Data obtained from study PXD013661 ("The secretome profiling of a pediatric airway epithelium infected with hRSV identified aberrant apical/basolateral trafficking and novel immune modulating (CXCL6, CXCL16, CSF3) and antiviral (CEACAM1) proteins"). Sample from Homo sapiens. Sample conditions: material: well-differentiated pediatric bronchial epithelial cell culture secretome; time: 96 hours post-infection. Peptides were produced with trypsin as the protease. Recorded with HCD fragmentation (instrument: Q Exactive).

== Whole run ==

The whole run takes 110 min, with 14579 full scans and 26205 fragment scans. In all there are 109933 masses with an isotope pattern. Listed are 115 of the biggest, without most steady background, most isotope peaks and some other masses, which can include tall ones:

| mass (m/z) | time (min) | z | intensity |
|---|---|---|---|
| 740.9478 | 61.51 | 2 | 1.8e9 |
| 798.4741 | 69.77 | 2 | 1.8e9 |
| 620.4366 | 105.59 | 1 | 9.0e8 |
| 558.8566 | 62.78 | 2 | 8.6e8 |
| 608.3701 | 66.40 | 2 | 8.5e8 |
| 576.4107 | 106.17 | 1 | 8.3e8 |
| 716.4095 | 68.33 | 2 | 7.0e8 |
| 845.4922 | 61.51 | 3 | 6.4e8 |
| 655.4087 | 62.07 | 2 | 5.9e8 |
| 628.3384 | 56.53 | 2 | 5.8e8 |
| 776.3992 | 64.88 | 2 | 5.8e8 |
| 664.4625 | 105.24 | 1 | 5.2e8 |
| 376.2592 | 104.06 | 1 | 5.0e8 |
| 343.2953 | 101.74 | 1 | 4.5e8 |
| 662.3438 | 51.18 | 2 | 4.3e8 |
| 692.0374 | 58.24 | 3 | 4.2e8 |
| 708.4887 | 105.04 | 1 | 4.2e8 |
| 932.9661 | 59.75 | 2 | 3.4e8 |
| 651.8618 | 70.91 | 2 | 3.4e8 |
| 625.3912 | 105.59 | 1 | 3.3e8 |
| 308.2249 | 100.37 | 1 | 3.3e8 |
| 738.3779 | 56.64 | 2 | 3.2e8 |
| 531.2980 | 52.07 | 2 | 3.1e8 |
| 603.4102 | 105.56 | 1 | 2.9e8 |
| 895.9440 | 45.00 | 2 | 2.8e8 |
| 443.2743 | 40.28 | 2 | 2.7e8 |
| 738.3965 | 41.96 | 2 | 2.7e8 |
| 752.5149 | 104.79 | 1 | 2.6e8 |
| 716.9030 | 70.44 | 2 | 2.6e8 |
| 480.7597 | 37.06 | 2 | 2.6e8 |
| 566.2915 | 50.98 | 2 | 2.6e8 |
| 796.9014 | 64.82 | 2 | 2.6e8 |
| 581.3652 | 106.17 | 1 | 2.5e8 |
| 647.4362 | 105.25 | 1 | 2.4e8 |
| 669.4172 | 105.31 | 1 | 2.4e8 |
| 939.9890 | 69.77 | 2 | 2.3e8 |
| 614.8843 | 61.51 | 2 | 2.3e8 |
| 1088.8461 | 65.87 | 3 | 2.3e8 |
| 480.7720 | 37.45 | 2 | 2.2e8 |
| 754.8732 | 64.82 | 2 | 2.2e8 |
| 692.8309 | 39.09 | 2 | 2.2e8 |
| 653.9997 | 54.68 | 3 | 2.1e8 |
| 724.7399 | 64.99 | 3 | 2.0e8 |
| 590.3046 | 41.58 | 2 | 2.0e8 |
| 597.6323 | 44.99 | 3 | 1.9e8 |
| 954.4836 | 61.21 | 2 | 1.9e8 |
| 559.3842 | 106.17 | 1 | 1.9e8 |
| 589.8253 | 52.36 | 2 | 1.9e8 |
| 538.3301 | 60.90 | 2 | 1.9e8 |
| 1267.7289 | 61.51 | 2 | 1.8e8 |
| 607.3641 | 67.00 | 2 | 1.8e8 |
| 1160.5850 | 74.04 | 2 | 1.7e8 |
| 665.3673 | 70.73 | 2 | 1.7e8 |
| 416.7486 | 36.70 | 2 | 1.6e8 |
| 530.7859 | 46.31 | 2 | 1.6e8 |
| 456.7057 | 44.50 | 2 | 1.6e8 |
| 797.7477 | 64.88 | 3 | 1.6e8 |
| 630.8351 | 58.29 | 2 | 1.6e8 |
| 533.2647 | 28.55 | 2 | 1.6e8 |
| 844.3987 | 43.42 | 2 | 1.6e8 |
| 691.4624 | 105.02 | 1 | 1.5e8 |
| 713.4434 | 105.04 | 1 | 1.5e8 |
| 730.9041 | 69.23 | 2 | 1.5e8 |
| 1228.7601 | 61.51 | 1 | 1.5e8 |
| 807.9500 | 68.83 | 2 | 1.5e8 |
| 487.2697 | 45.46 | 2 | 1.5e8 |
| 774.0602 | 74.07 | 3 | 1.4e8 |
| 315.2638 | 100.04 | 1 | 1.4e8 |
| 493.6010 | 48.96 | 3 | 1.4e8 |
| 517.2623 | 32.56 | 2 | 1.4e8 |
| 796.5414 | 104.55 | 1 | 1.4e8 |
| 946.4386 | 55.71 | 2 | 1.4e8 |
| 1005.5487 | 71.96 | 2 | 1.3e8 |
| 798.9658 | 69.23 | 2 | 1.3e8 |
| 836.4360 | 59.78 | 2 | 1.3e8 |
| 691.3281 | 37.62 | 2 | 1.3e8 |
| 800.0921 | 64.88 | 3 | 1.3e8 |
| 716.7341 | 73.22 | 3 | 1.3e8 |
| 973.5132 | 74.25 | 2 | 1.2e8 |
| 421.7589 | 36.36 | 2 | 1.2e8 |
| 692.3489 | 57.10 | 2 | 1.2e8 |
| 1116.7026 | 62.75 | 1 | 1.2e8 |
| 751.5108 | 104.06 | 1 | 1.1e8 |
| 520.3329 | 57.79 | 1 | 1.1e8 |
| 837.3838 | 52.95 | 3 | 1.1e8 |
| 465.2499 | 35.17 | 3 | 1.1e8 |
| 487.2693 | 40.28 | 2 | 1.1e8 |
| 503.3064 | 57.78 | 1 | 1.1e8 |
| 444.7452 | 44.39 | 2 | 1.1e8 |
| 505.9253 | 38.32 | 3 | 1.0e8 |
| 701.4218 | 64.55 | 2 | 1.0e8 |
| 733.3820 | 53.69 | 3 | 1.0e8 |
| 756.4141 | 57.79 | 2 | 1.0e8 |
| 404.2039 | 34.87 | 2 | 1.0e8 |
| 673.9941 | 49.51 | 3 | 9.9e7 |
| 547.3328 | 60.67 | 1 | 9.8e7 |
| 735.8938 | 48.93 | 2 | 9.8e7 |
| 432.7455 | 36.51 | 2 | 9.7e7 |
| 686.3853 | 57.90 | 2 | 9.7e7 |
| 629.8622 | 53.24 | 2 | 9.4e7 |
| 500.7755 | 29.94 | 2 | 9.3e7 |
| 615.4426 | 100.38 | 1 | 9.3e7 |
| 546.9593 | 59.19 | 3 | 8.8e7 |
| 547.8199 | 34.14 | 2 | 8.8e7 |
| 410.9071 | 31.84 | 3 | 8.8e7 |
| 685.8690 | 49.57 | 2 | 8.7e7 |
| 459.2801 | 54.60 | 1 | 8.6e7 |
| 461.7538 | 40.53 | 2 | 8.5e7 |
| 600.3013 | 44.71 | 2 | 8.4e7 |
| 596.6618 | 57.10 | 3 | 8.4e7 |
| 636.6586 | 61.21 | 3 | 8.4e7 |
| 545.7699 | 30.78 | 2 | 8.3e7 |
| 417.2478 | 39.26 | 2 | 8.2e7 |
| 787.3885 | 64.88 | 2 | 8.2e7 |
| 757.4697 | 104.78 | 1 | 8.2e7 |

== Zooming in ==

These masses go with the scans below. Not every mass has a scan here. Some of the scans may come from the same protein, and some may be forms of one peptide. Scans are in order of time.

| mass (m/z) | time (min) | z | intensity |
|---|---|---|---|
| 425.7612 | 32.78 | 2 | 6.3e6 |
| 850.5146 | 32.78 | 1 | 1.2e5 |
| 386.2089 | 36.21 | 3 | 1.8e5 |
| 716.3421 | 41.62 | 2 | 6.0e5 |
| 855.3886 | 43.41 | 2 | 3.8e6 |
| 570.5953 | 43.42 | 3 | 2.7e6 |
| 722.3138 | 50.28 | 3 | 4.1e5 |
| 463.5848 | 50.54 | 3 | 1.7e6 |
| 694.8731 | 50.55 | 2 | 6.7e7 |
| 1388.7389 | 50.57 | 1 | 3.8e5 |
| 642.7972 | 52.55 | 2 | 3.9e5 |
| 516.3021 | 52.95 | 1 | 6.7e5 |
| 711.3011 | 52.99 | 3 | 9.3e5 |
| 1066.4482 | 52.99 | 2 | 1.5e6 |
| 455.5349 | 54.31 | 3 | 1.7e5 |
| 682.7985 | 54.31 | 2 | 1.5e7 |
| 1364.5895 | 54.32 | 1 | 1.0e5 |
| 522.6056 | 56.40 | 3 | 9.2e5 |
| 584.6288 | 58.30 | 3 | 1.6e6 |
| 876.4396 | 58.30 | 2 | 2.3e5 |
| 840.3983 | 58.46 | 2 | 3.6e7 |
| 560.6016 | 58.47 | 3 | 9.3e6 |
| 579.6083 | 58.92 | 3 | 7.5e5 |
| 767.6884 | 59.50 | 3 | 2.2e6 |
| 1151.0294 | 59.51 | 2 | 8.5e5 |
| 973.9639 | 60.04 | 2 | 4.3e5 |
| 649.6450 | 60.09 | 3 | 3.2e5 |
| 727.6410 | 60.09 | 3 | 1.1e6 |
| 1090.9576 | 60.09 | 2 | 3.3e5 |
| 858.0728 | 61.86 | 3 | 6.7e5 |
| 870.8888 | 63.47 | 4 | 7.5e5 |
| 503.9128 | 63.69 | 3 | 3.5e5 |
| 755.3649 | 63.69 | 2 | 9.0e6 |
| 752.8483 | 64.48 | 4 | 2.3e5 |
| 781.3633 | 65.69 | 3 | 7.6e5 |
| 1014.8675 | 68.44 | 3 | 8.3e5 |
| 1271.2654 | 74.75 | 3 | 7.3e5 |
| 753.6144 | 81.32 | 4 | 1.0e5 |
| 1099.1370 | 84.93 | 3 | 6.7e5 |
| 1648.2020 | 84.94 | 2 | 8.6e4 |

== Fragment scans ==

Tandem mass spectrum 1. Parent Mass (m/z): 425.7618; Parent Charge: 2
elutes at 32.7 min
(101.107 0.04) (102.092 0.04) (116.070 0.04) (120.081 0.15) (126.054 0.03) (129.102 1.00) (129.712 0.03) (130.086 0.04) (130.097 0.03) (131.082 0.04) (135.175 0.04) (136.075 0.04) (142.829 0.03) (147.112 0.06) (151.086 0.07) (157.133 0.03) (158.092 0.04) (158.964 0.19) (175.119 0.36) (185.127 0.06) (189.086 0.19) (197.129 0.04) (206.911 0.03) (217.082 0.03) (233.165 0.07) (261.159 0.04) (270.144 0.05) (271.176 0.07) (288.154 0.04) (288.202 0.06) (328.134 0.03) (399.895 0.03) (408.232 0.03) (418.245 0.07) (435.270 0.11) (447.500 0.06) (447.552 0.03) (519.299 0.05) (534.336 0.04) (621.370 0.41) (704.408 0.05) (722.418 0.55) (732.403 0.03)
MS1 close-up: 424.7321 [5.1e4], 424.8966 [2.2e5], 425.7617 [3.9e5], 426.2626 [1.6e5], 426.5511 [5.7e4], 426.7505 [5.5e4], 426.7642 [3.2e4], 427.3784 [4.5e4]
Peak annotations:
175.12 y1 +R
288.20 y2 +I
435.27 y3 +F
534.34 y4 +V
621.37 y5 +S
722.42 y6 +T
158.09 y1-NH3
271.18 y2-NH3
418.25 y3-NH3
704.41 y6-H2O
101.11 a1
189.09 internal TS
233.17 internal FI-CO
261.16 internal FI
270.14 internal TSV-H2O
288.15 internal TSV
120.08 Imm-F
Sequence: KTSVFIR
Probability correct: 99%
Protein: Mucin-5B (MUC5B, Q9HC84)

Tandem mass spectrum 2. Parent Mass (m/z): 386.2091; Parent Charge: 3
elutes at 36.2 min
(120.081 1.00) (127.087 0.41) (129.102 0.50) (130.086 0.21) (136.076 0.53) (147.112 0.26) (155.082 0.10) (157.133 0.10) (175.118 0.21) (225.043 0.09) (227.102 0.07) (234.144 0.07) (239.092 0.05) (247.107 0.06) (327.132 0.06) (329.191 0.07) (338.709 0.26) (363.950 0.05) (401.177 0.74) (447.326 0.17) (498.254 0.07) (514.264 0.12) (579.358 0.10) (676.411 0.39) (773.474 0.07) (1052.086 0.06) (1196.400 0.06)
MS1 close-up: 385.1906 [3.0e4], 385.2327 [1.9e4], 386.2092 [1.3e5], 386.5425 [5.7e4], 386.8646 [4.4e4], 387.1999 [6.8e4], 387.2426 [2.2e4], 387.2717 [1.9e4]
Peak annotations:
175.12 y1 +R
579.36 y4 +YKI
676.41 y5 +P
338.71 y5++
155.08 b2 +GP
127.09 a2
136.08 Imm-Y
Sequence: GPGGDPPYKIR
Probability correct: 99%
Protein: Mucin-5B (MUC5B, Q9HC84)

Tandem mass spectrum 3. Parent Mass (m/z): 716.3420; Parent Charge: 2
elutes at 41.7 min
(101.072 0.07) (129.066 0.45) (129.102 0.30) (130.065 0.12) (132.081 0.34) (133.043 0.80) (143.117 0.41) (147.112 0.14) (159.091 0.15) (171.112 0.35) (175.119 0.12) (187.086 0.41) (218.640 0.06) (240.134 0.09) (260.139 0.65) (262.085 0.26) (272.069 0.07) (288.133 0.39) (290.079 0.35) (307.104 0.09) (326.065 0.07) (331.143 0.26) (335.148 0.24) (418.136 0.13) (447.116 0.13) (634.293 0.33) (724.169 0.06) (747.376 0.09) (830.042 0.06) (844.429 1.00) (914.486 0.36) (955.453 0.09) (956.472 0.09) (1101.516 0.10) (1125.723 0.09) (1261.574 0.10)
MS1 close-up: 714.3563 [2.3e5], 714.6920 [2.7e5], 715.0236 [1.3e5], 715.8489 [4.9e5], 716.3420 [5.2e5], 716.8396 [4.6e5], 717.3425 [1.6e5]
Peak annotations:
175.12 y1 +R
335.15 y2 +C(cam)
634.29 y5 +GLE
747.38 y6 +L
844.43 y7 +P
1101.52 y9 +EQ
1261.57 y10 +C(cam)
171.11 b2 +AV
331.14 b3 +C(cam)
955.45 y8-NH3
143.12 a2
418.14 internal C(cam)EQ
101.07 Imm-Q
133.04 Imm-C(cam)
Sequence: AVC(cam)EQPLGLEC(cam)R
Probability correct: 99%
Protein: Mucin-5B (MUC5B, Q9HC84)

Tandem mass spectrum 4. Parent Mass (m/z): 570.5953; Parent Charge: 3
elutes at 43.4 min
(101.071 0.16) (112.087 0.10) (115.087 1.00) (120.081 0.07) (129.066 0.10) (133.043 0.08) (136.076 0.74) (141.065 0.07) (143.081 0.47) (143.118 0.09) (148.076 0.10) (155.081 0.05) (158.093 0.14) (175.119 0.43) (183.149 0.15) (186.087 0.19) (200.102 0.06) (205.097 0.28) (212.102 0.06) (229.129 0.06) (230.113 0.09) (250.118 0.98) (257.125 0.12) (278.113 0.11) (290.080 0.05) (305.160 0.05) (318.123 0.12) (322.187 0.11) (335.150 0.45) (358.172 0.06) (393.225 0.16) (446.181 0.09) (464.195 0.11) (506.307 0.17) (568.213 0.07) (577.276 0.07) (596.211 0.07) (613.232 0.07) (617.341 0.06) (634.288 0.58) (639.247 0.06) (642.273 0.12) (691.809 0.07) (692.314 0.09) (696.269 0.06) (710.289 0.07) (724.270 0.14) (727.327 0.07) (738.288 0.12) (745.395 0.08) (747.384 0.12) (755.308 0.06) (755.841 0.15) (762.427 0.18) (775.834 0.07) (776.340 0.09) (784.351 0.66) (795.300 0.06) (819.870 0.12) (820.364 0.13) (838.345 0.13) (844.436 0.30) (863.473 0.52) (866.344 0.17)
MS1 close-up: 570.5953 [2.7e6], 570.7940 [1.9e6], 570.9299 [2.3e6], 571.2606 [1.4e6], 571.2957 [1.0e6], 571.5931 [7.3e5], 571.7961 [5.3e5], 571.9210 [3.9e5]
Against scan 3, the neutral mass is about 278.09 Da heavier. The peaks in common include scan 3's y1, y2, y6 and y7.
Peak annotations:
175.12 y1 +R
335.15 y2 +C(cam)
464.20 y3 +E
577.28 y4 +L
747.38 y6 +LG
844.44 y7 +P
642.27 y10++ +C(cam)E(na)Q
691.81 y11++ +V
727.33 y12++ +A
755.84 y13++ +G
784.35 y14++ +G
819.87 y15++ +A
143.08 b2 +AA
200.10 b3 +G
257.13 b4 +G
738.29 b8
866.34 b9 +Q
158.09 y1-NH3
318.12 y2-NH3
446.18 y3-H2O
775.83 y14-NH3++
115.09 a2
229.13 a4
710.29 a8
838.35 a9
129.07 internal AG
186.09 internal AGG
290.08 internal EC(cam)
101.07 Imm-Q
112.09 Imm-R-NH3
133.04 Imm-C(cam)
692.31 y11++ M+1
776.34 y14-NH3++ M+1
820.36 y15++ M+1
Sequence: AAGGAVC(cam)EQPLGLEC(cam)R and a sodium ion in place of a proton (+21.982 Da), position not fixed by the fragments
Probability correct: 90%
Protein: Mucin-5B (MUC5B, Q9HC84)

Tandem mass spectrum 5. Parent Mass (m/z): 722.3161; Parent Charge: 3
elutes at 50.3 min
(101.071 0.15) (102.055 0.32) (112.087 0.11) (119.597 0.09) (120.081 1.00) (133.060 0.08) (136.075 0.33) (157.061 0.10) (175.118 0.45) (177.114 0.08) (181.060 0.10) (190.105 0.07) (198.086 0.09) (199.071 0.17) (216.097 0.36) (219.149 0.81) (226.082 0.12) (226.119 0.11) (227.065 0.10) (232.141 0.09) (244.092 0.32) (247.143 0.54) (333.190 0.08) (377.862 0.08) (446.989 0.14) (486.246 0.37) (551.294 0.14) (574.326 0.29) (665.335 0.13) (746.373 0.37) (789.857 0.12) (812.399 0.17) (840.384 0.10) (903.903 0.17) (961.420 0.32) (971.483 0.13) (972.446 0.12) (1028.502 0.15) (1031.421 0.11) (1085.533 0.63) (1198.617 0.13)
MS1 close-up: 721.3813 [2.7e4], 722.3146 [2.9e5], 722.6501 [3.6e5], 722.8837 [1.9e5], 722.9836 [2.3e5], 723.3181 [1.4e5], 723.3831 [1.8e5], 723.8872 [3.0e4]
Peak annotations:
175.12 y1 +R
551.29 y4 +YNV
665.34 y5 +N
812.40 y6 +F
972.45 y7 +C(cam)
903.90 y14++
961.42 y15++ +D
244.09 b2 +NE
226.08 b2-H2O
227.07 b2-NH3
216.10 a2
101.07 Imm-Q
102.06 Imm-E
112.09 Imm-R-NH3
120.08 Imm-F
136.08 Imm-Y
Sequence: NEDQTGRFNMC(cam)FNYNVR
Probability correct: 90%
Protein: Mucin-5B (MUC5B, Q9HC84)

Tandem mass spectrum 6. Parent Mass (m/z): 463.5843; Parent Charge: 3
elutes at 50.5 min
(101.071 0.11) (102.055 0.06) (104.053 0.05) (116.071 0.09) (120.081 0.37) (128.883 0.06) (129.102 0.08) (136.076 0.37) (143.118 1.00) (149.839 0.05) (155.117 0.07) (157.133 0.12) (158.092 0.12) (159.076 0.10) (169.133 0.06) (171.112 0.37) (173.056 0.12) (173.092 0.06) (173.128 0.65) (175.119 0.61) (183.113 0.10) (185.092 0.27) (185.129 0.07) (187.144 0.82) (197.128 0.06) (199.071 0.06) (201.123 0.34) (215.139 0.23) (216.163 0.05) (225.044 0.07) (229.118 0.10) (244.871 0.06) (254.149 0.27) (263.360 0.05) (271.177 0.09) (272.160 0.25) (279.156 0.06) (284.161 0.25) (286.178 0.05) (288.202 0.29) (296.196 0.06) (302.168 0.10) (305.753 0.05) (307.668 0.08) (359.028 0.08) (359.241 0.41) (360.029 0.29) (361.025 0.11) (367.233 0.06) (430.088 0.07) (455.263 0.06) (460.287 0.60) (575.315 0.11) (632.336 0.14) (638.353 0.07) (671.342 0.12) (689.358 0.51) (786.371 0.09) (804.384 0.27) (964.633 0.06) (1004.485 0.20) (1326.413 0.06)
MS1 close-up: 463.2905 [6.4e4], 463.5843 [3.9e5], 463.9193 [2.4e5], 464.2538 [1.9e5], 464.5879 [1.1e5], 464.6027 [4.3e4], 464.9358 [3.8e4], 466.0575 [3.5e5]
Peak annotations:
175.12 y1 +R
288.20 y2 +I
359.24 y3 +A
460.29 y4 +T
575.32 y5 +D
632.34 y6 +G
689.36 y7 +G
804.38 y8 +D
171.11 b2 +AV
272.16 b3 +T
158.09 y1-NH3
271.18 y2-NH3
279.16 y5-H2O++
307.67 y6-H2O++
671.34 y7-H2O
786.37 y8-H2O
254.15 b3-H2O
367.23 b4-H2O
143.12 a2
157.13 internal AI-CO
173.06 internal DG
173.09 internal TA
173.13 internal VT-CO
183.11 internal VT-H2O
185.13 internal AI
187.14 internal TL-CO
197.13 internal TL-H2O
201.12 internal VT
215.14 internal TL
229.12 internal LD
286.18 internal TAI
Sequence: AVTLSLDGGDTAIR
Probability correct: 99%
Protein: Mucin-5B (MUC5B, Q9HC84)

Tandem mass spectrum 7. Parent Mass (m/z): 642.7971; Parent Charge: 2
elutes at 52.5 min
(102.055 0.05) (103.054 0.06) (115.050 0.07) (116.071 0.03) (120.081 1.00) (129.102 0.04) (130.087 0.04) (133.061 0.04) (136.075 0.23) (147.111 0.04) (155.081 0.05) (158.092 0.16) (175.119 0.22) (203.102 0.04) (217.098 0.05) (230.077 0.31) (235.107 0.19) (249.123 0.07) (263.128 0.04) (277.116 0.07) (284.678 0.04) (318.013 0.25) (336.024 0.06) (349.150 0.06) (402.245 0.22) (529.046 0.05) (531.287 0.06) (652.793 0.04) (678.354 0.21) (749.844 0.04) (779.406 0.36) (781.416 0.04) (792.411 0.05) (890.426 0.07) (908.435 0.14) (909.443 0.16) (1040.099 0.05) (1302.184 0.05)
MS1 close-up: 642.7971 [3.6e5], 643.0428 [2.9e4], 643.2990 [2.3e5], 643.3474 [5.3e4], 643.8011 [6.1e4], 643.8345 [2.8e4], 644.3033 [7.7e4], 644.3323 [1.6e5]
Peak annotations:
175.12 y1 +R
402.25 y3 +NL
531.29 y4 +E
678.35 y5 +F
779.41 y6 +T
115.05 b2 +GG
230.08 b3 +D
158.09 y1-NH3
890.43 y7-H2O
249.12 internal TF
277.12 internal FE
102.06 Imm-E
120.08 Imm-F
Sequence: GGDFETFENLR
Probability correct: 99%
Protein: Mucin-5B (MUC5B, Q9HC84)

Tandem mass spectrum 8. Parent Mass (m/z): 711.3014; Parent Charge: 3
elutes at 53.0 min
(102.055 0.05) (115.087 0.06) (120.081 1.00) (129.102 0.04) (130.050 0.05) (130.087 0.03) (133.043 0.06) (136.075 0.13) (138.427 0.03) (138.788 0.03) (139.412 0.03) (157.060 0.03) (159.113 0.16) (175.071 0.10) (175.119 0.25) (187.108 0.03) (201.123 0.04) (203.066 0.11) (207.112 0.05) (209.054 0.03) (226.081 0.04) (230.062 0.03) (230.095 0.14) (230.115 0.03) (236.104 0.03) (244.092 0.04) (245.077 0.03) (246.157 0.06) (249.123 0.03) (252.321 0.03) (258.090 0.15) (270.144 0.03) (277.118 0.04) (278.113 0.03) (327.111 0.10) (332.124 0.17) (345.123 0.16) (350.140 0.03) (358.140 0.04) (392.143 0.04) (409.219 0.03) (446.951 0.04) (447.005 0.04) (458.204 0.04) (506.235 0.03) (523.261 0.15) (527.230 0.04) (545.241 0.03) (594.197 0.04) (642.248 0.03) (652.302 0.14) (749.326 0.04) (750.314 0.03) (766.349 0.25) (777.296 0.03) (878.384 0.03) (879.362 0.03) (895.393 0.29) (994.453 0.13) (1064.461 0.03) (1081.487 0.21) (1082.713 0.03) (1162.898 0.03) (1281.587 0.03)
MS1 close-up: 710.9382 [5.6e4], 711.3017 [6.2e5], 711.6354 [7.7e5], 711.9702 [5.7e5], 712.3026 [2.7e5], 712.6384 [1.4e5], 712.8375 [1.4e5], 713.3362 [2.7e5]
Peak annotations:
175.12 y1 +R
246.16 y2 +A
409.22 y3 +Y
523.26 y4 +N
652.30 y5 +E
766.35 y6 +N
895.39 y7 +E
994.45 y8 +V
1081.49 y9 +S
1281.59 y11 +SL
203.07 b2 +N(deam)S
350.14 b3 +F
594.20 b5 +ED
506.24 y4-NH3
749.33 y6-NH3
1064.46 y9-NH3
332.12 b3-H2O
175.07 a2
159.11 internal SV-CO
187.11 internal SV
201.12 internal SL
226.08 internal EN-H2O
230.10 internal PC(cam)-CO
244.09 internal EN
245.08 internal ED
249.12 internal FE-CO
258.09 internal PC(cam)
277.12 internal FE
278.11 internal NY
327.11 internal PC(cam)S-H2O
345.12 internal PC(cam)S
392.14 internal FED
458.20 internal PC(cam)SL
545.24 internal PC(cam)SLS
102.06 Imm-E
120.08 Imm-F
133.04 Imm-C(cam)
136.08 Imm-Y
Sequence: N(deam)SFEDPC(cam)SLSVENENYAR
Probability correct: 98%
Protein: Mucin-5B (MUC5B, Q9HC84)

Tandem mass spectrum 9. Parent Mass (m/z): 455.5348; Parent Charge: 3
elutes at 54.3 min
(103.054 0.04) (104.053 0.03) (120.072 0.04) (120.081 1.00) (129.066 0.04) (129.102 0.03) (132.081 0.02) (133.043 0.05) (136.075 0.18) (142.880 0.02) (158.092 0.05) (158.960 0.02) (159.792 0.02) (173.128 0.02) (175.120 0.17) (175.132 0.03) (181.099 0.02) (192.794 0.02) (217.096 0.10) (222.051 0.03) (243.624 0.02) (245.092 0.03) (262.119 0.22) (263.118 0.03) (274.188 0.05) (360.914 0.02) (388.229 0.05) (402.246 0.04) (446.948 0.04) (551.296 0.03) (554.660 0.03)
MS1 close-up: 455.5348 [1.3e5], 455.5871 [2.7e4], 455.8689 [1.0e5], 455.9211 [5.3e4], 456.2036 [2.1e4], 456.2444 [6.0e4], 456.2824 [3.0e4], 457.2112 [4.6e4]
Peak annotations:
175.12 y1 +R
274.19 y2 +V
388.23 y3 +N
551.30 y4 +Y
262.12 b2 +FN
158.09 y1-NH3
245.09 b2-NH3
104.05 Imm-M
120.08 Imm-F
133.04 Imm-C(cam)
136.08 Imm-Y
Sequence: FNMC(cam)FNYNVR
Probability correct: 99%
Protein: Mucin-5B (MUC5B, Q9HC84)

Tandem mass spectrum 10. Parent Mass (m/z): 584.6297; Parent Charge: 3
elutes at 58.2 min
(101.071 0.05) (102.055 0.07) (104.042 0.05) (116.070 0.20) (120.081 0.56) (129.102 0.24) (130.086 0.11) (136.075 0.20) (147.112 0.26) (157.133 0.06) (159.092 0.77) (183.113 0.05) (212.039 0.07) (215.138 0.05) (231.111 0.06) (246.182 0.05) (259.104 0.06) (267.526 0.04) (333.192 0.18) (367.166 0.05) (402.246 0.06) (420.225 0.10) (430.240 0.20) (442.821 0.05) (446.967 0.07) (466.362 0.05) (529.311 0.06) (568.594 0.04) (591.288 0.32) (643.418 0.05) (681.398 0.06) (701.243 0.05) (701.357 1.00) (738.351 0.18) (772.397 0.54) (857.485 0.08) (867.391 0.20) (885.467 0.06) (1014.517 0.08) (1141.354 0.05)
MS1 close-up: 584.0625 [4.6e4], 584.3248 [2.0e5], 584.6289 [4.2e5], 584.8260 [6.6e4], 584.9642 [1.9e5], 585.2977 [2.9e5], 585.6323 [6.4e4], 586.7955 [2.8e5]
Peak annotations:
147.11 y1 +K
333.19 y2 +W
420.23 y3 +S
591.29 y5 +GN
738.35 y6 +F
867.39 y7 +E
430.24 b4
529.31 b5 +V
701.36 b7 +GD
772.40 b8 +A
885.47 b9 +L
1014.52 b10 +E
129.10 y1-H2O
130.09 y1-NH3
402.25 a4
857.49 a9
259.10 internal GNS
102.06 Imm-E
120.08 Imm-F
159.09 Imm-W
Sequence: SRSVVGDALEFGNSWK
Probability correct: 99%
Protein: Mucin-5B (MUC5B, Q9HC84)

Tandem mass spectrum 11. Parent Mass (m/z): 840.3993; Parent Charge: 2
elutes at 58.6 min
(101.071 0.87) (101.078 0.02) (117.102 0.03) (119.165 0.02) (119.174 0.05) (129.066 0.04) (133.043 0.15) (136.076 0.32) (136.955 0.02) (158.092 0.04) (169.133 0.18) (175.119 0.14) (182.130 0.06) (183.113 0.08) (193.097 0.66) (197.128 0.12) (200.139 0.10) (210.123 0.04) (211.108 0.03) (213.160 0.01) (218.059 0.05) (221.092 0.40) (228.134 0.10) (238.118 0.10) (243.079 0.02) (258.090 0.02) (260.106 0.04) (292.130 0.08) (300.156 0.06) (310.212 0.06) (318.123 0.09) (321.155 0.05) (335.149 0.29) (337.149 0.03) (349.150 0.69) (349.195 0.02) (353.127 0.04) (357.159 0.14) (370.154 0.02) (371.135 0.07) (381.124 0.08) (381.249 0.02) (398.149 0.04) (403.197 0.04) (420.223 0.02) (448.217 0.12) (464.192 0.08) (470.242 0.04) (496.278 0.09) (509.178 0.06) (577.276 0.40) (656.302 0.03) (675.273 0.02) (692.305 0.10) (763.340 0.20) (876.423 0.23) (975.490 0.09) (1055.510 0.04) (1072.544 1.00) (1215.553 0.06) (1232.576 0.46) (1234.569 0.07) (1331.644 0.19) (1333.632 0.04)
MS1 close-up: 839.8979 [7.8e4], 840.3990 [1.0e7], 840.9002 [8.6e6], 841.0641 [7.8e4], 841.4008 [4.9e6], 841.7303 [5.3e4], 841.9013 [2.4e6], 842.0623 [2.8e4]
Peak annotations:
175.12 y1 +R
335.15 y2 +C(cam)
464.19 y3 +E
577.28 y4 +I
692.31 y5 +D
763.34 y6 +A
876.42 y7 +L
975.49 y8 +V
1072.54 y9 +P
1232.58 y10 +C(cam)
1331.64 y11 +V
221.09 b2 +GY
349.15 b3 +Q
448.22 b4 +V
158.09 y1-NH3
318.12 y2-NH3
675.27 y5-NH3
1055.51 y9-NH3
1215.55 y10-NH3
193.10 a2
321.16 a3
420.22 a4
169.13 internal PV-CO
197.13 internal PV
200.14 internal QV-CO
213.16 internal VL
228.13 internal QV
258.09 internal C(cam)P
260.11 internal VC(cam)
292.13 internal YQ
300.16 internal LAD
310.21 internal PVL
357.16 internal VC(cam)P
381.25 internal PVLA
470.24 internal C(cam)PVL
496.28 internal PVLAD
101.07 Imm-Q
133.04 Imm-C(cam)
136.08 Imm-Y
Sequence: GYQVC(cam)PVLADIEC(cam)R
Probability correct: 99%
Protein: Mucin-5B (MUC5B, Q9HC84)

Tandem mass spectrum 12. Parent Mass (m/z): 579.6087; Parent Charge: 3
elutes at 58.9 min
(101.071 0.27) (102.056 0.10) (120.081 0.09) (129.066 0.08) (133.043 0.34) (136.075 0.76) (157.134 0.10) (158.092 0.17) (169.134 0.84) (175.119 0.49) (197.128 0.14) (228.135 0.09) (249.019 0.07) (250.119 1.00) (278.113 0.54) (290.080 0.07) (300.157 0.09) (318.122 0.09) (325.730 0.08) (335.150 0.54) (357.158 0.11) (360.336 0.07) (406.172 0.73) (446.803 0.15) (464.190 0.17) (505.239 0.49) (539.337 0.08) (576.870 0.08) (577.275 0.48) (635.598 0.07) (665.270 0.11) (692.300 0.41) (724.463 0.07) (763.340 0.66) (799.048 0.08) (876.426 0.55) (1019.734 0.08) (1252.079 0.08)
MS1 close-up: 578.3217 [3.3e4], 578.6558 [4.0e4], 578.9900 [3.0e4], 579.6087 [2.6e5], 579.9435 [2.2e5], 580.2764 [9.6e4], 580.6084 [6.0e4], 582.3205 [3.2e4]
Compared with scan 11, the neutral mass is about 57.02 Da heavier. Recurring here: scan 11's y1, y2, y3, y4, y5, y6 and y7. Moved by the same mass: that scan's b2 to 278.11, b3 to 406.17, b4 to 505.24.
Peak annotations:
175.12 y1 +R
335.15 y2 +C(cam)
464.19 y3 +E
577.28 y4 +I
692.30 y5 +D
763.34 y6 +A
876.43 y7 +L
278.11 b2 +(cam)-GY
406.17 b3 +Q
505.24 b4 +V
665.27 b5 +C(cam)
158.09 y1-NH3
318.12 y2-NH3
250.12 a2
169.13 internal PV-CO
197.13 internal PV
228.14 internal QV
290.08 internal EC(cam)
300.16 internal LAD
357.16 internal VC(cam)P
101.07 Imm-Q
102.06 Imm-E
133.04 Imm-C(cam)
136.08 Imm-Y
Sequence: (cam)-GYQVC(cam)PVLADIEC(cam)R
Probability correct: 75%
Other possibilities: something else (prob. 25%)
Protein: Mucin-5B (MUC5B, Q9HC84), if the peptide is right

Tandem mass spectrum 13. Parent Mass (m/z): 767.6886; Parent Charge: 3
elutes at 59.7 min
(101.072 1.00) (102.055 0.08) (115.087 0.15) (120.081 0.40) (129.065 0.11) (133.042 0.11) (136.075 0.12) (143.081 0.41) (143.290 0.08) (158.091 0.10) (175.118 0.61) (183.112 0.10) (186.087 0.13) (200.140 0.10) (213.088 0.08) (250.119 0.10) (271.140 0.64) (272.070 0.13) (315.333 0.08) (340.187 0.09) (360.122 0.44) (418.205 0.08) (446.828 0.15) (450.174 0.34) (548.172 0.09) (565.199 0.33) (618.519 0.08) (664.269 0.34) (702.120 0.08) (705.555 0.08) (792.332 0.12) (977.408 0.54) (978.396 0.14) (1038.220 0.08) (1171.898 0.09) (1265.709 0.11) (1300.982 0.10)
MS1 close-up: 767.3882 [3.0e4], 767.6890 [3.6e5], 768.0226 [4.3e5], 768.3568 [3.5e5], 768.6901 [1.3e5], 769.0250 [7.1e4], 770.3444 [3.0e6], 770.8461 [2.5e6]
Peak annotations:
175.12 y1 +R
450.17 y3 +C(cam)D
565.20 y4 +D
664.27 y5 +V
792.33 y6 +Q
977.41 y8 +GQ
143.08 b2 +AA
271.14 b3 +Q
158.09 y1-NH3
548.17 y4-NH3
115.09 a2
186.09 internal GQ
213.09 internal PD
340.19 internal PLE
360.12 internal PDM(ox)
101.07 Imm-Q
102.06 Imm-E
133.04 Imm-C(cam)
Sequence: AAQLPDM(ox)PLEELGQQVDC(cam)DR
Probability correct: 90%
Protein: Mucin-5B (MUC5B, Q9HC84)

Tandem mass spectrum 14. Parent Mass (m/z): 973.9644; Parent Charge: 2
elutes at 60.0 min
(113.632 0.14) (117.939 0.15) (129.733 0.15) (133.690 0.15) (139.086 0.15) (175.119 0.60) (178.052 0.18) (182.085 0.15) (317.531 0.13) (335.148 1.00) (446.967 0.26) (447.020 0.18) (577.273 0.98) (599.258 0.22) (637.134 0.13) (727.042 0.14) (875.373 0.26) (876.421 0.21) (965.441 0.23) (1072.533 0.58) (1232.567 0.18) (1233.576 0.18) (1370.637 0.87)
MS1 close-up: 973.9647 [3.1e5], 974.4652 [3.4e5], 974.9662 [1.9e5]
Relative to scan 11, the neutral mass is about 267.13 Da heavier. Recurring here: scan 11's y1, y2, y4, y7, y9 and y10.
Peak annotations:
175.12 y1 +R
335.15 y2 +C(cam)
577.27 y4 +IE
876.42 y7 +LAD
1072.53 y9 +PV
1232.57 y10 +C(cam)
875.37 b7
1370.64 b12
599.26 b5-NH3
965.44 parent-NH3++
1233.58 y10 M+1
Sequence: (pyro)-QRGYQVC(cam)PVLADIEC(cam)R
Probability correct: 90%
Protein: Mucin-5B (MUC5B, Q9HC84)

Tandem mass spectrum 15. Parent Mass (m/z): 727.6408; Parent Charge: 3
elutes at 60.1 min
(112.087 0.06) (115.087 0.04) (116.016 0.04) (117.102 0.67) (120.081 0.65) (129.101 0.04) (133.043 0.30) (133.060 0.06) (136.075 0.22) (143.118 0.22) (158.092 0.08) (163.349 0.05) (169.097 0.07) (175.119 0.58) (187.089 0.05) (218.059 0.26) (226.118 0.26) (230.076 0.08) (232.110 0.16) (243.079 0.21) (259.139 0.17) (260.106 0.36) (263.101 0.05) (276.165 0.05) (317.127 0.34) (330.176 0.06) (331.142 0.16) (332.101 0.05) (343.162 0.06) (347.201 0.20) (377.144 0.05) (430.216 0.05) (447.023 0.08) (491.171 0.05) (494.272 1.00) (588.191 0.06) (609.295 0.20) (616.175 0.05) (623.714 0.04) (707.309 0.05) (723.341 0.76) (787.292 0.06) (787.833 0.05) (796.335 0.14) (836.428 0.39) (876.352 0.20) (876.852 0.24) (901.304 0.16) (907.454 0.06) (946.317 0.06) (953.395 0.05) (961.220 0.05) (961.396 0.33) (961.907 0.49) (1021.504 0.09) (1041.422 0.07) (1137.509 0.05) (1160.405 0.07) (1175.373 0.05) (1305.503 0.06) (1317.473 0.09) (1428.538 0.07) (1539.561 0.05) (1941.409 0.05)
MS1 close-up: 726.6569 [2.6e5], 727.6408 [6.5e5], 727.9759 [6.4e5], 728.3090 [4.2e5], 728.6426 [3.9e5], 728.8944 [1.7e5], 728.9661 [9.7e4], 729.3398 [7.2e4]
Peak annotations:
175.12 y1 +R
276.17 y2 +T
347.20 y3 +A
494.27 y4 +F
609.30 y5 +D
723.34 y6 +N
836.43 y7 +I
907.45 y8 +A
1021.50 y9 +N
796.34 y14++
876.35 y15++ +C(cam)
961.40 y17++ +GL
1041.42 y18++ +C(cam)
260.11 b2 +VC(cam)
317.13 b3 +G
430.22 b4 +L
1160.41 b10
158.09 y1-NH3
259.14 y2-NH3
330.18 y3-NH3
787.83 y14-NH3++
232.11 a2
218.06 internal C(cam)G
230.08 internal DN
263.10 internal DF
331.14 internal C(cam)GL
332.10 internal C(cam)GN
343.16 internal IND
377.14 internal NDF
491.17 internal C(cam)GLC(cam)
112.09 Imm-R-NH3
120.08 Imm-F
133.04 Imm-C(cam)
876.85 y15++ M+1
Sequence: VC(cam)GLC(cam)GNFDDNAINDFATR + a sodium ion in place of a proton (+21.982 Da) (site open)
Probability correct: 90%
Protein: Mucin-5B (MUC5B, Q9HC84)

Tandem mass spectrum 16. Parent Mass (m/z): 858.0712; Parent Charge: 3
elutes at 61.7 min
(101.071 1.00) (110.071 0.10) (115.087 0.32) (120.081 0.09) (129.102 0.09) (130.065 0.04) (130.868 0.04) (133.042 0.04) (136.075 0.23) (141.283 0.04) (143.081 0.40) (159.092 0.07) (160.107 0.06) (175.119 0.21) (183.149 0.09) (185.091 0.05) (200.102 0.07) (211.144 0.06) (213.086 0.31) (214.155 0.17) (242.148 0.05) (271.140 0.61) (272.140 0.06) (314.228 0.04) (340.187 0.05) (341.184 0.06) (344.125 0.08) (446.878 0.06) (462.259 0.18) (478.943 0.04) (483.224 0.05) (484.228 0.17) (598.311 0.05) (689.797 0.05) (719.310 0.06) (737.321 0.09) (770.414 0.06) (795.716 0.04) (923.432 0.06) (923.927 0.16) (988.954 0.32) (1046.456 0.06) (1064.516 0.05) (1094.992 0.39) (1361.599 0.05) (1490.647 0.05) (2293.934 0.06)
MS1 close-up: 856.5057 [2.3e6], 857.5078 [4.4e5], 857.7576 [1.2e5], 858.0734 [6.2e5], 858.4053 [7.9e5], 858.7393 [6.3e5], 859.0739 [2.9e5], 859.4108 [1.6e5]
Against scan 13, the neutral mass is about 271.15 Da heavier. Recurring here: scan 13's b2, b3 and y1.
Peak annotations:
175.12 y1 +R
462.26 y3 +RM
737.32 y5 +C(cam)D
923.43 y15++
988.95 y16++ +M
1046.46 y17++ +D
1094.99 y18++ +P
143.08 b2 +AA
271.14 b3 +Q
719.31 y5-H2O
115.09 a2
183.15 internal LP-CO
185.09 internal PD-CO
200.10 internal AQ
211.14 internal LP
213.09 internal PD
214.16 internal QL-CO
242.15 internal QL
340.19 internal PLE
344.13 internal PDM
101.07 Imm-Q
133.04 Imm-C(cam)
Sequence: AAQLPDMPLEELGQQVDC(cam)DRMR
Probability correct: 90%
Protein: Mucin-5B (MUC5B, Q9HC84)

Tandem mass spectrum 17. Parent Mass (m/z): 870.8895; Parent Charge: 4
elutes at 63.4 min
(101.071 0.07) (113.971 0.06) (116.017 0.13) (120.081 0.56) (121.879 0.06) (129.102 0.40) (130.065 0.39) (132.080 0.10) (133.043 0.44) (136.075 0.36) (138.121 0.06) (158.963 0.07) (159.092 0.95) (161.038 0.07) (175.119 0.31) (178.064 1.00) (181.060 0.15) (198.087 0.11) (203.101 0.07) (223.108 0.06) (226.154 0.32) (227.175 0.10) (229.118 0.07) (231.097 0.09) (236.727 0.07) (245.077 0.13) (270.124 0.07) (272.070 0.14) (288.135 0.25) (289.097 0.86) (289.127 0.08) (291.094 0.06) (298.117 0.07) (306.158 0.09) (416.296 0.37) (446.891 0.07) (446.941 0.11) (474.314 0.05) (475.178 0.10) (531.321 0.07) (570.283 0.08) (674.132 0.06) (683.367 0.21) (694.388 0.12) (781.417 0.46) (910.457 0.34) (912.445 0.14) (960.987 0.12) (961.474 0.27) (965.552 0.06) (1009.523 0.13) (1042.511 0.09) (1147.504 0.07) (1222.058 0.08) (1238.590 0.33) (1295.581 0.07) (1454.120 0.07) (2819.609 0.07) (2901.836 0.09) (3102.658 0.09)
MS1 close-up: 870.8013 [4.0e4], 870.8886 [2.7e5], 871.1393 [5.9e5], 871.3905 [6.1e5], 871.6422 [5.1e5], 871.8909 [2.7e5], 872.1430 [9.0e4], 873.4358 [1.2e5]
Peak annotations:
175.12 y1 +R
416.30 y3 +KI
531.32 y4 +D
694.39 y5 +Y
781.42 y6 +S
910.46 y7 +E
1009.52 y8 +V
1238.59 y11 +GGD
912.45 y16++
960.99 y17++ +P
1042.51 y18++ +Y
1222.06 y21++ +DED
1295.58 y22++ +F
289.10 b2 +C(cam)Q
475.18 b3 +W
272.07 b2-NH3
133.04 a1
203.10 internal TE-CO
226.15 internal PK
229.12 internal VE
231.10 internal TE
245.08 internal DE
270.12 internal WT-H2O
288.14 internal WT
570.28 internal PKSEQ
683.37 internal PKSEQL
101.07 Imm-Q
120.08 Imm-F
136.08 Imm-Y
159.09 Imm-W
Sequence: C(cam)QWTEWFDEDYPKSEQLGGDVESYDKIR
Probability correct: 99%
Protein: Mucin-5B (MUC5B, Q9HC84)

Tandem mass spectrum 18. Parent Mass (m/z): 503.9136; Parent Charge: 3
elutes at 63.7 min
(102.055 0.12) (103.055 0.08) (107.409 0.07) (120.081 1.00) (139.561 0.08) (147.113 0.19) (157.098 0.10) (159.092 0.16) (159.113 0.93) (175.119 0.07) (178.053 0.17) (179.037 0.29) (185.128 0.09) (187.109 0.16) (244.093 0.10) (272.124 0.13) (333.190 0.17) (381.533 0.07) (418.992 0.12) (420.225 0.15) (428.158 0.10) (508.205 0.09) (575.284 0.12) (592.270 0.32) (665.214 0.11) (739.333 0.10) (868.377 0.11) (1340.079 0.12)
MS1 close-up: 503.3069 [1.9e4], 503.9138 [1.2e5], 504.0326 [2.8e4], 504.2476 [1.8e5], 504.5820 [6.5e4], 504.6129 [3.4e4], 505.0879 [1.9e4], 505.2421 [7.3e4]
Against scan 10, the neutral mass is about 242.15 Da lighter. Recurring here: scan 10's y1, y2 and y3.
Peak annotations:
147.11 y1 +K
333.19 y2 +W
420.23 y3 +S
592.27 y5 +GN(deam)
739.33 y6 +F
868.38 y7 +E
187.11 b2 +SV
159.11 a2
185.13 internal AL
244.09 internal GDA
272.12 internal VGD
102.06 Imm-E
120.08 Imm-F
159.09 Imm-W
Sequence: SVVGDALEFGN(deam)SWK
Probability correct: 98%
Protein: Mucin-5B (MUC5B, Q9HC84)

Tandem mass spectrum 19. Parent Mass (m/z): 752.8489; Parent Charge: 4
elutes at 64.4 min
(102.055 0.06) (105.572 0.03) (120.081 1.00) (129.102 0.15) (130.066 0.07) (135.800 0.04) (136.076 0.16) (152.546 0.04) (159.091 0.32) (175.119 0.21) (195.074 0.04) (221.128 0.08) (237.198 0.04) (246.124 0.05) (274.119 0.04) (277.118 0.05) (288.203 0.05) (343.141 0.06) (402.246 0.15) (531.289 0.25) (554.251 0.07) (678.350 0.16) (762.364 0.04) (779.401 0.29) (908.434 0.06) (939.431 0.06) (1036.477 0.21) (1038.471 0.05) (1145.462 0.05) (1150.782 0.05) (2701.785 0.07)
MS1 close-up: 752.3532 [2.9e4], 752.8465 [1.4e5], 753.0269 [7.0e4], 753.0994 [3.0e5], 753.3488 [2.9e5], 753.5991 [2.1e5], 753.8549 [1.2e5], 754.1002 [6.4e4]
Compared with scan 7, the neutral mass is about 1723.79 Da heavier. Shared peaks include that scan's y1, y3, y4, y5 and y6.
Peak annotations:
175.12 y1 +R
288.20 y2 +L
402.25 y3 +N
531.29 y4 +E
678.35 y5 +F
779.40 y6 +T
274.12 b2 +WS
343.14 b3-H2O
246.12 a2
277.12 internal FE
102.06 Imm-E
120.08 Imm-F
136.08 Imm-Y
159.09 Imm-W
Sequence: WSSWYNGHRPEPGLGGGDFETFENLR
Probability correct: 90%
Protein: Mucin-5B (MUC5B, Q9HC84)

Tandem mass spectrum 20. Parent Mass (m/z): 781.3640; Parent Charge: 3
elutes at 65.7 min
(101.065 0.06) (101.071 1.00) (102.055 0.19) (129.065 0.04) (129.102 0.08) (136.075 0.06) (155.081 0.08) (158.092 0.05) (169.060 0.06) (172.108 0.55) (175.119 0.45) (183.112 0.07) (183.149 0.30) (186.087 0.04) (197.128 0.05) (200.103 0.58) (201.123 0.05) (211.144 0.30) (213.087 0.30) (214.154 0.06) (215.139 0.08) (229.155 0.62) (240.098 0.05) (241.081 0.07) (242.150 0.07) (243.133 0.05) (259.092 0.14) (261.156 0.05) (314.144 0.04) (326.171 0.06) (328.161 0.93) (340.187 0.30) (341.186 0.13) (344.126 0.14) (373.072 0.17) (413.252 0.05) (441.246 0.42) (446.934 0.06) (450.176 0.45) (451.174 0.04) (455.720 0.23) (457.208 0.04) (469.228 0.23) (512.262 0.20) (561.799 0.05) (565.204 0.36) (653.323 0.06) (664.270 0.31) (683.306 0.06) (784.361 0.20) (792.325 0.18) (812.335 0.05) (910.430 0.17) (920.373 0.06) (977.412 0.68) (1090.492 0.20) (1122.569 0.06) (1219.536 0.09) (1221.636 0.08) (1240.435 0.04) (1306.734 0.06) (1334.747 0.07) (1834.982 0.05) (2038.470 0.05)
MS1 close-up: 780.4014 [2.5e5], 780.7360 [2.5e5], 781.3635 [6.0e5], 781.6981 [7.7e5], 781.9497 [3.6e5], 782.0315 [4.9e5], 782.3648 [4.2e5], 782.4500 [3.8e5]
Against scan 13, this peptide measures about 41.03 Da heavier. Shared peaks include scan 13's y1, y3, y4, y5, y6 and y8.
Peak annotations:
175.12 y1 +R
450.18 y3 +C(cam)D
565.20 y4 +D
664.27 y5 +V
792.33 y6 +Q
977.41 y8 +GQ
1090.49 y9 +L
1219.54 y10 +E
129.07 b1 +(cam)-A
200.10 b2 +A
328.16 b3 +Q
441.25 b4 +L
653.32 b6 +PD
784.36 b7 +M
158.09 y1-NH3
101.07 a1
172.11 a2
413.25 a4
183.15 internal LP-CO
186.09 internal GQ
211.14 internal LP
213.09 internal PD
214.15 internal QL-CO
215.14 internal LE-CO
241.08 internal EE-H2O
242.15 internal QL
243.13 internal LE
259.09 internal EE
314.14 internal GQQ
326.17 internal LPD
340.19 internal PLE
344.13 internal PDM
457.21 internal LPDM
469.23 internal PLEE
683.31 internal PDMPLE
102.06 Imm-E
Sequence: (cam)-AAQLPDMPLEELGQQVDC(cam)DR
Probability correct: 90%
Protein: Mucin-5B (MUC5B, Q9HC84)

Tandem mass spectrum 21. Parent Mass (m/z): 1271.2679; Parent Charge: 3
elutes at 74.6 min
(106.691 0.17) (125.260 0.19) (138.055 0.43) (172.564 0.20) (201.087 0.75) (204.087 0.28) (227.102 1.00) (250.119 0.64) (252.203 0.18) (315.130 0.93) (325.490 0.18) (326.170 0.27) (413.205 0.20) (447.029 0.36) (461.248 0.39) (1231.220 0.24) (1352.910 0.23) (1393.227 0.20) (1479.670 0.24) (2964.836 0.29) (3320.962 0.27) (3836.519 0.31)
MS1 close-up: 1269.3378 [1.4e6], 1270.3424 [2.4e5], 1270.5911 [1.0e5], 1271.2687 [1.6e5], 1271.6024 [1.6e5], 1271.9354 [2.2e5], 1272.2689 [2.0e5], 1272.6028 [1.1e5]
Peak annotations:
461.25 y4
1479.67 y13
201.09 b2 +AE
315.13 b3 +N
326.17 internal PEV
413.21 internal PEVS
Sequence: AENYPEVSIDQVGQVLTC(cam)SLETGLTC(cam)KNEDQTGR
Probability correct: 60%
Other possibilities: something else (prob. 40%)
Protein: Mucin-5B (MUC5B, Q9HC84), if the peptide is right

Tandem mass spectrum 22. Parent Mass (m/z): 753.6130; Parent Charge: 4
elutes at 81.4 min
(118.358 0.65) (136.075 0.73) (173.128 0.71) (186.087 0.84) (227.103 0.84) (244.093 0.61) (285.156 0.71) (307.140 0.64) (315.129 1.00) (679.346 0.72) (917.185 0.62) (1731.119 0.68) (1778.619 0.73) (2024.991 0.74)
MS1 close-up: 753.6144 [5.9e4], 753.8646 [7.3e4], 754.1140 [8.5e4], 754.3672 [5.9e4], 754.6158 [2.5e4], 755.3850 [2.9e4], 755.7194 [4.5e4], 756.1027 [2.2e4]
Peak annotations:
307.14 y2 +C(cam)K
679.35 y6
315.13 b3 +AEN
285.16 internal QVG
136.08 Imm-Y
Sequence: AENYPEVSIDQVGQVLTC(cam)SLETGLTC(cam)K
Probability correct: 60%
Other possibilities: something else (prob. 40%)
Protein: Mucin-5B (MUC5B, Q9HC84), if the peptide is right

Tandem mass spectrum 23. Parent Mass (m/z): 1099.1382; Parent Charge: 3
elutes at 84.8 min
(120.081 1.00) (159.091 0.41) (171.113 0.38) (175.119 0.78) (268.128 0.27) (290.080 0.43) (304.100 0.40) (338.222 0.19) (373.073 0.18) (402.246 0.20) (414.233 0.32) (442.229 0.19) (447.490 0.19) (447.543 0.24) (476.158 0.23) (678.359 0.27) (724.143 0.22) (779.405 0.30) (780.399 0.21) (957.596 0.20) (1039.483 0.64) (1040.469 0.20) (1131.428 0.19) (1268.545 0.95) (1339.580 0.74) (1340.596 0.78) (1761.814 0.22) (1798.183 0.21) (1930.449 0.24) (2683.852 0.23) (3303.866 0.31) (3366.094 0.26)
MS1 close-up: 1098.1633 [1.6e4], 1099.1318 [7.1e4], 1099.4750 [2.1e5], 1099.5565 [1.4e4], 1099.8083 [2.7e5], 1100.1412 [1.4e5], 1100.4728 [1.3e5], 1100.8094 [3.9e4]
Peak annotations:
175.12 y1 +R
402.25 y3 +NI
678.36 y5 +FE
779.41 y6 +T
1039.48 y8 +ME
1268.55 y11 +GGD
1339.58 y12 +A
290.08 b2 +C(cam)E
476.16 b3 +W
171.11 internal VA
442.23 internal PTSGV
120.08 Imm-F
159.09 Imm-W
Sequence: C(cam)EWTEWFDVDFPTSGVAGGDMETFENIR
Probability correct: 90%
Protein: Mucin-5B (MUC5B, Q9HC84)

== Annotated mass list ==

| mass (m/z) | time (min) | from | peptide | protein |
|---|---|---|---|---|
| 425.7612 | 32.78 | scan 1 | KTSVFIR | MUC5B |
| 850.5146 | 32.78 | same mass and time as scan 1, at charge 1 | KTSVFIR | MUC5B |
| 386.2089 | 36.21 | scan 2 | GPGGDPPYKIR | MUC5B |
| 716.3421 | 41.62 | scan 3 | AVC(cam)EQPLGLEC(cam)R | MUC5B |
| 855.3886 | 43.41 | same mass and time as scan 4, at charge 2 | AAGGAVC(cam)EQPLGLEC(cam)R with a sodium ion in place of a proton (+21.982 Da); the site is not settled | MUC5B |
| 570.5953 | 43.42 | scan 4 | AAGGAVC(cam)EQPLGLEC(cam)R with a sodium ion in place of a proton (+21.982 Da) (unlocalised) | MUC5B |
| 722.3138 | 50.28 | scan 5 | NEDQTGRFNMC(cam)FNYNVR | MUC5B |
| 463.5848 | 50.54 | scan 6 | AVTLSLDGGDTAIR | MUC5B |
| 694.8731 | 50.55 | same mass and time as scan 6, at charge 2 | AVTLSLDGGDTAIR | MUC5B |
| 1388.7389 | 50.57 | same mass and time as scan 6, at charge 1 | AVTLSLDGGDTAIR | MUC5B |
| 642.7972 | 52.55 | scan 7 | GGDFETFENLR | MUC5B |
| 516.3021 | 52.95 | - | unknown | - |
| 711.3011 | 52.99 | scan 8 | N(deam)SFEDPC(cam)SLSVENENYAR | MUC5B |
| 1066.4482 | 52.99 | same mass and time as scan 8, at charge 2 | N(deam)SFEDPC(cam)SLSVENENYAR | MUC5B |
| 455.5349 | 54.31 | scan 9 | FNMC(cam)FNYNVR | MUC5B |
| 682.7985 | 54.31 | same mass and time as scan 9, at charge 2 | FNMC(cam)FNYNVR | MUC5B |
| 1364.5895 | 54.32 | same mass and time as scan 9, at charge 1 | FNMC(cam)FNYNVR | MUC5B |
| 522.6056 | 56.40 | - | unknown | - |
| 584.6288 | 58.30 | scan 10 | SRSVVGDALEFGNSWK | MUC5B |
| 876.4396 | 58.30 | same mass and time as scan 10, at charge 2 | SRSVVGDALEFGNSWK | MUC5B |
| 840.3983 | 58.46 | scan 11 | GYQVC(cam)PVLADIEC(cam)R | MUC5B |
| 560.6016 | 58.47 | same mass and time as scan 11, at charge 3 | GYQVC(cam)PVLADIEC(cam)R | MUC5B |
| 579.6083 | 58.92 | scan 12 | (cam)-GYQVC(cam)PVLADIEC(cam)R (uncertain) | MUC5B, if the peptide is right |
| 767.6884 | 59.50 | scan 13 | AAQLPDM(ox)PLEELGQQVDC(cam)DR | MUC5B |
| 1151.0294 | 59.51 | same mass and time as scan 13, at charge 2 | AAQLPDM(ox)PLEELGQQVDC(cam)DR | MUC5B |
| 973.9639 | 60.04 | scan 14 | (pyro)-QRGYQVC(cam)PVLADIEC(cam)R | MUC5B |
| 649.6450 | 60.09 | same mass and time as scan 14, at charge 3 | (pyro)-QRGYQVC(cam)PVLADIEC(cam)R | MUC5B |
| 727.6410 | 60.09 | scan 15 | VC(cam)GLC(cam)GNFDDNAINDFATR and a sodium ion in place of a proton (+21.982 Da), position not fixed by the fragments | MUC5B |
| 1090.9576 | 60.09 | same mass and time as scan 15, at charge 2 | VC(cam)GLC(cam)GNFDDNAINDFATR with a sodium ion in place of a proton (+21.982 Da) (unlocalised) | MUC5B |
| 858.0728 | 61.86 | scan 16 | AAQLPDMPLEELGQQVDC(cam)DRMR | MUC5B |
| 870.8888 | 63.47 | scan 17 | C(cam)QWTEWFDEDYPKSEQLGGDVESYDKIR | MUC5B |
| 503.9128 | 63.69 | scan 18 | SVVGDALEFGN(deam)SWK | MUC5B |
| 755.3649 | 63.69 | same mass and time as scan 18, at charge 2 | SVVGDALEFGN(deam)SWK | MUC5B |
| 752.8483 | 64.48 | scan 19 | WSSWYNGHRPEPGLGGGDFETFENLR | MUC5B |
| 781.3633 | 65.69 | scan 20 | (cam)-AAQLPDMPLEELGQQVDC(cam)DR | MUC5B |
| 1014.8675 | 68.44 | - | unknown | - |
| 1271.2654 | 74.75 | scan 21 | AENYPEVSIDQVGQVLTC(cam)SLETGLTC(cam)KNEDQTGR (uncertain) | MUC5B, if the peptide is right |
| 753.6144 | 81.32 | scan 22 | AENYPEVSIDQVGQVLTC(cam)SLETGLTC(cam)K (uncertain) | MUC5B, if the peptide is right |
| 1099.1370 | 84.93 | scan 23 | C(cam)EWTEWFDVDFPTSGVAGGDMETFENIR | MUC5B |
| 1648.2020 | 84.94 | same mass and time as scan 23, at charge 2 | C(cam)EWTEWFDVDFPTSGVAGGDMETFENIR | MUC5B |

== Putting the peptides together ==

- Scans 1, 2, 3, 4, 5, 6, 7, 8, 9, 10, 11, 13, 14, 15, 16, 17, 18, 19, 20 and 23: 19 peptides of Mucin-5B (MUC5B, Q9HC84). These scans cover residues 480-493, 602-619, 977-987, 1007-1013, 1022-1056, 1340-1403, 1507-1534, 1788-1815, 1859-1875 and 2346-2361 of its 5762 residues. Scans 12, 21 and 22 may belong here too.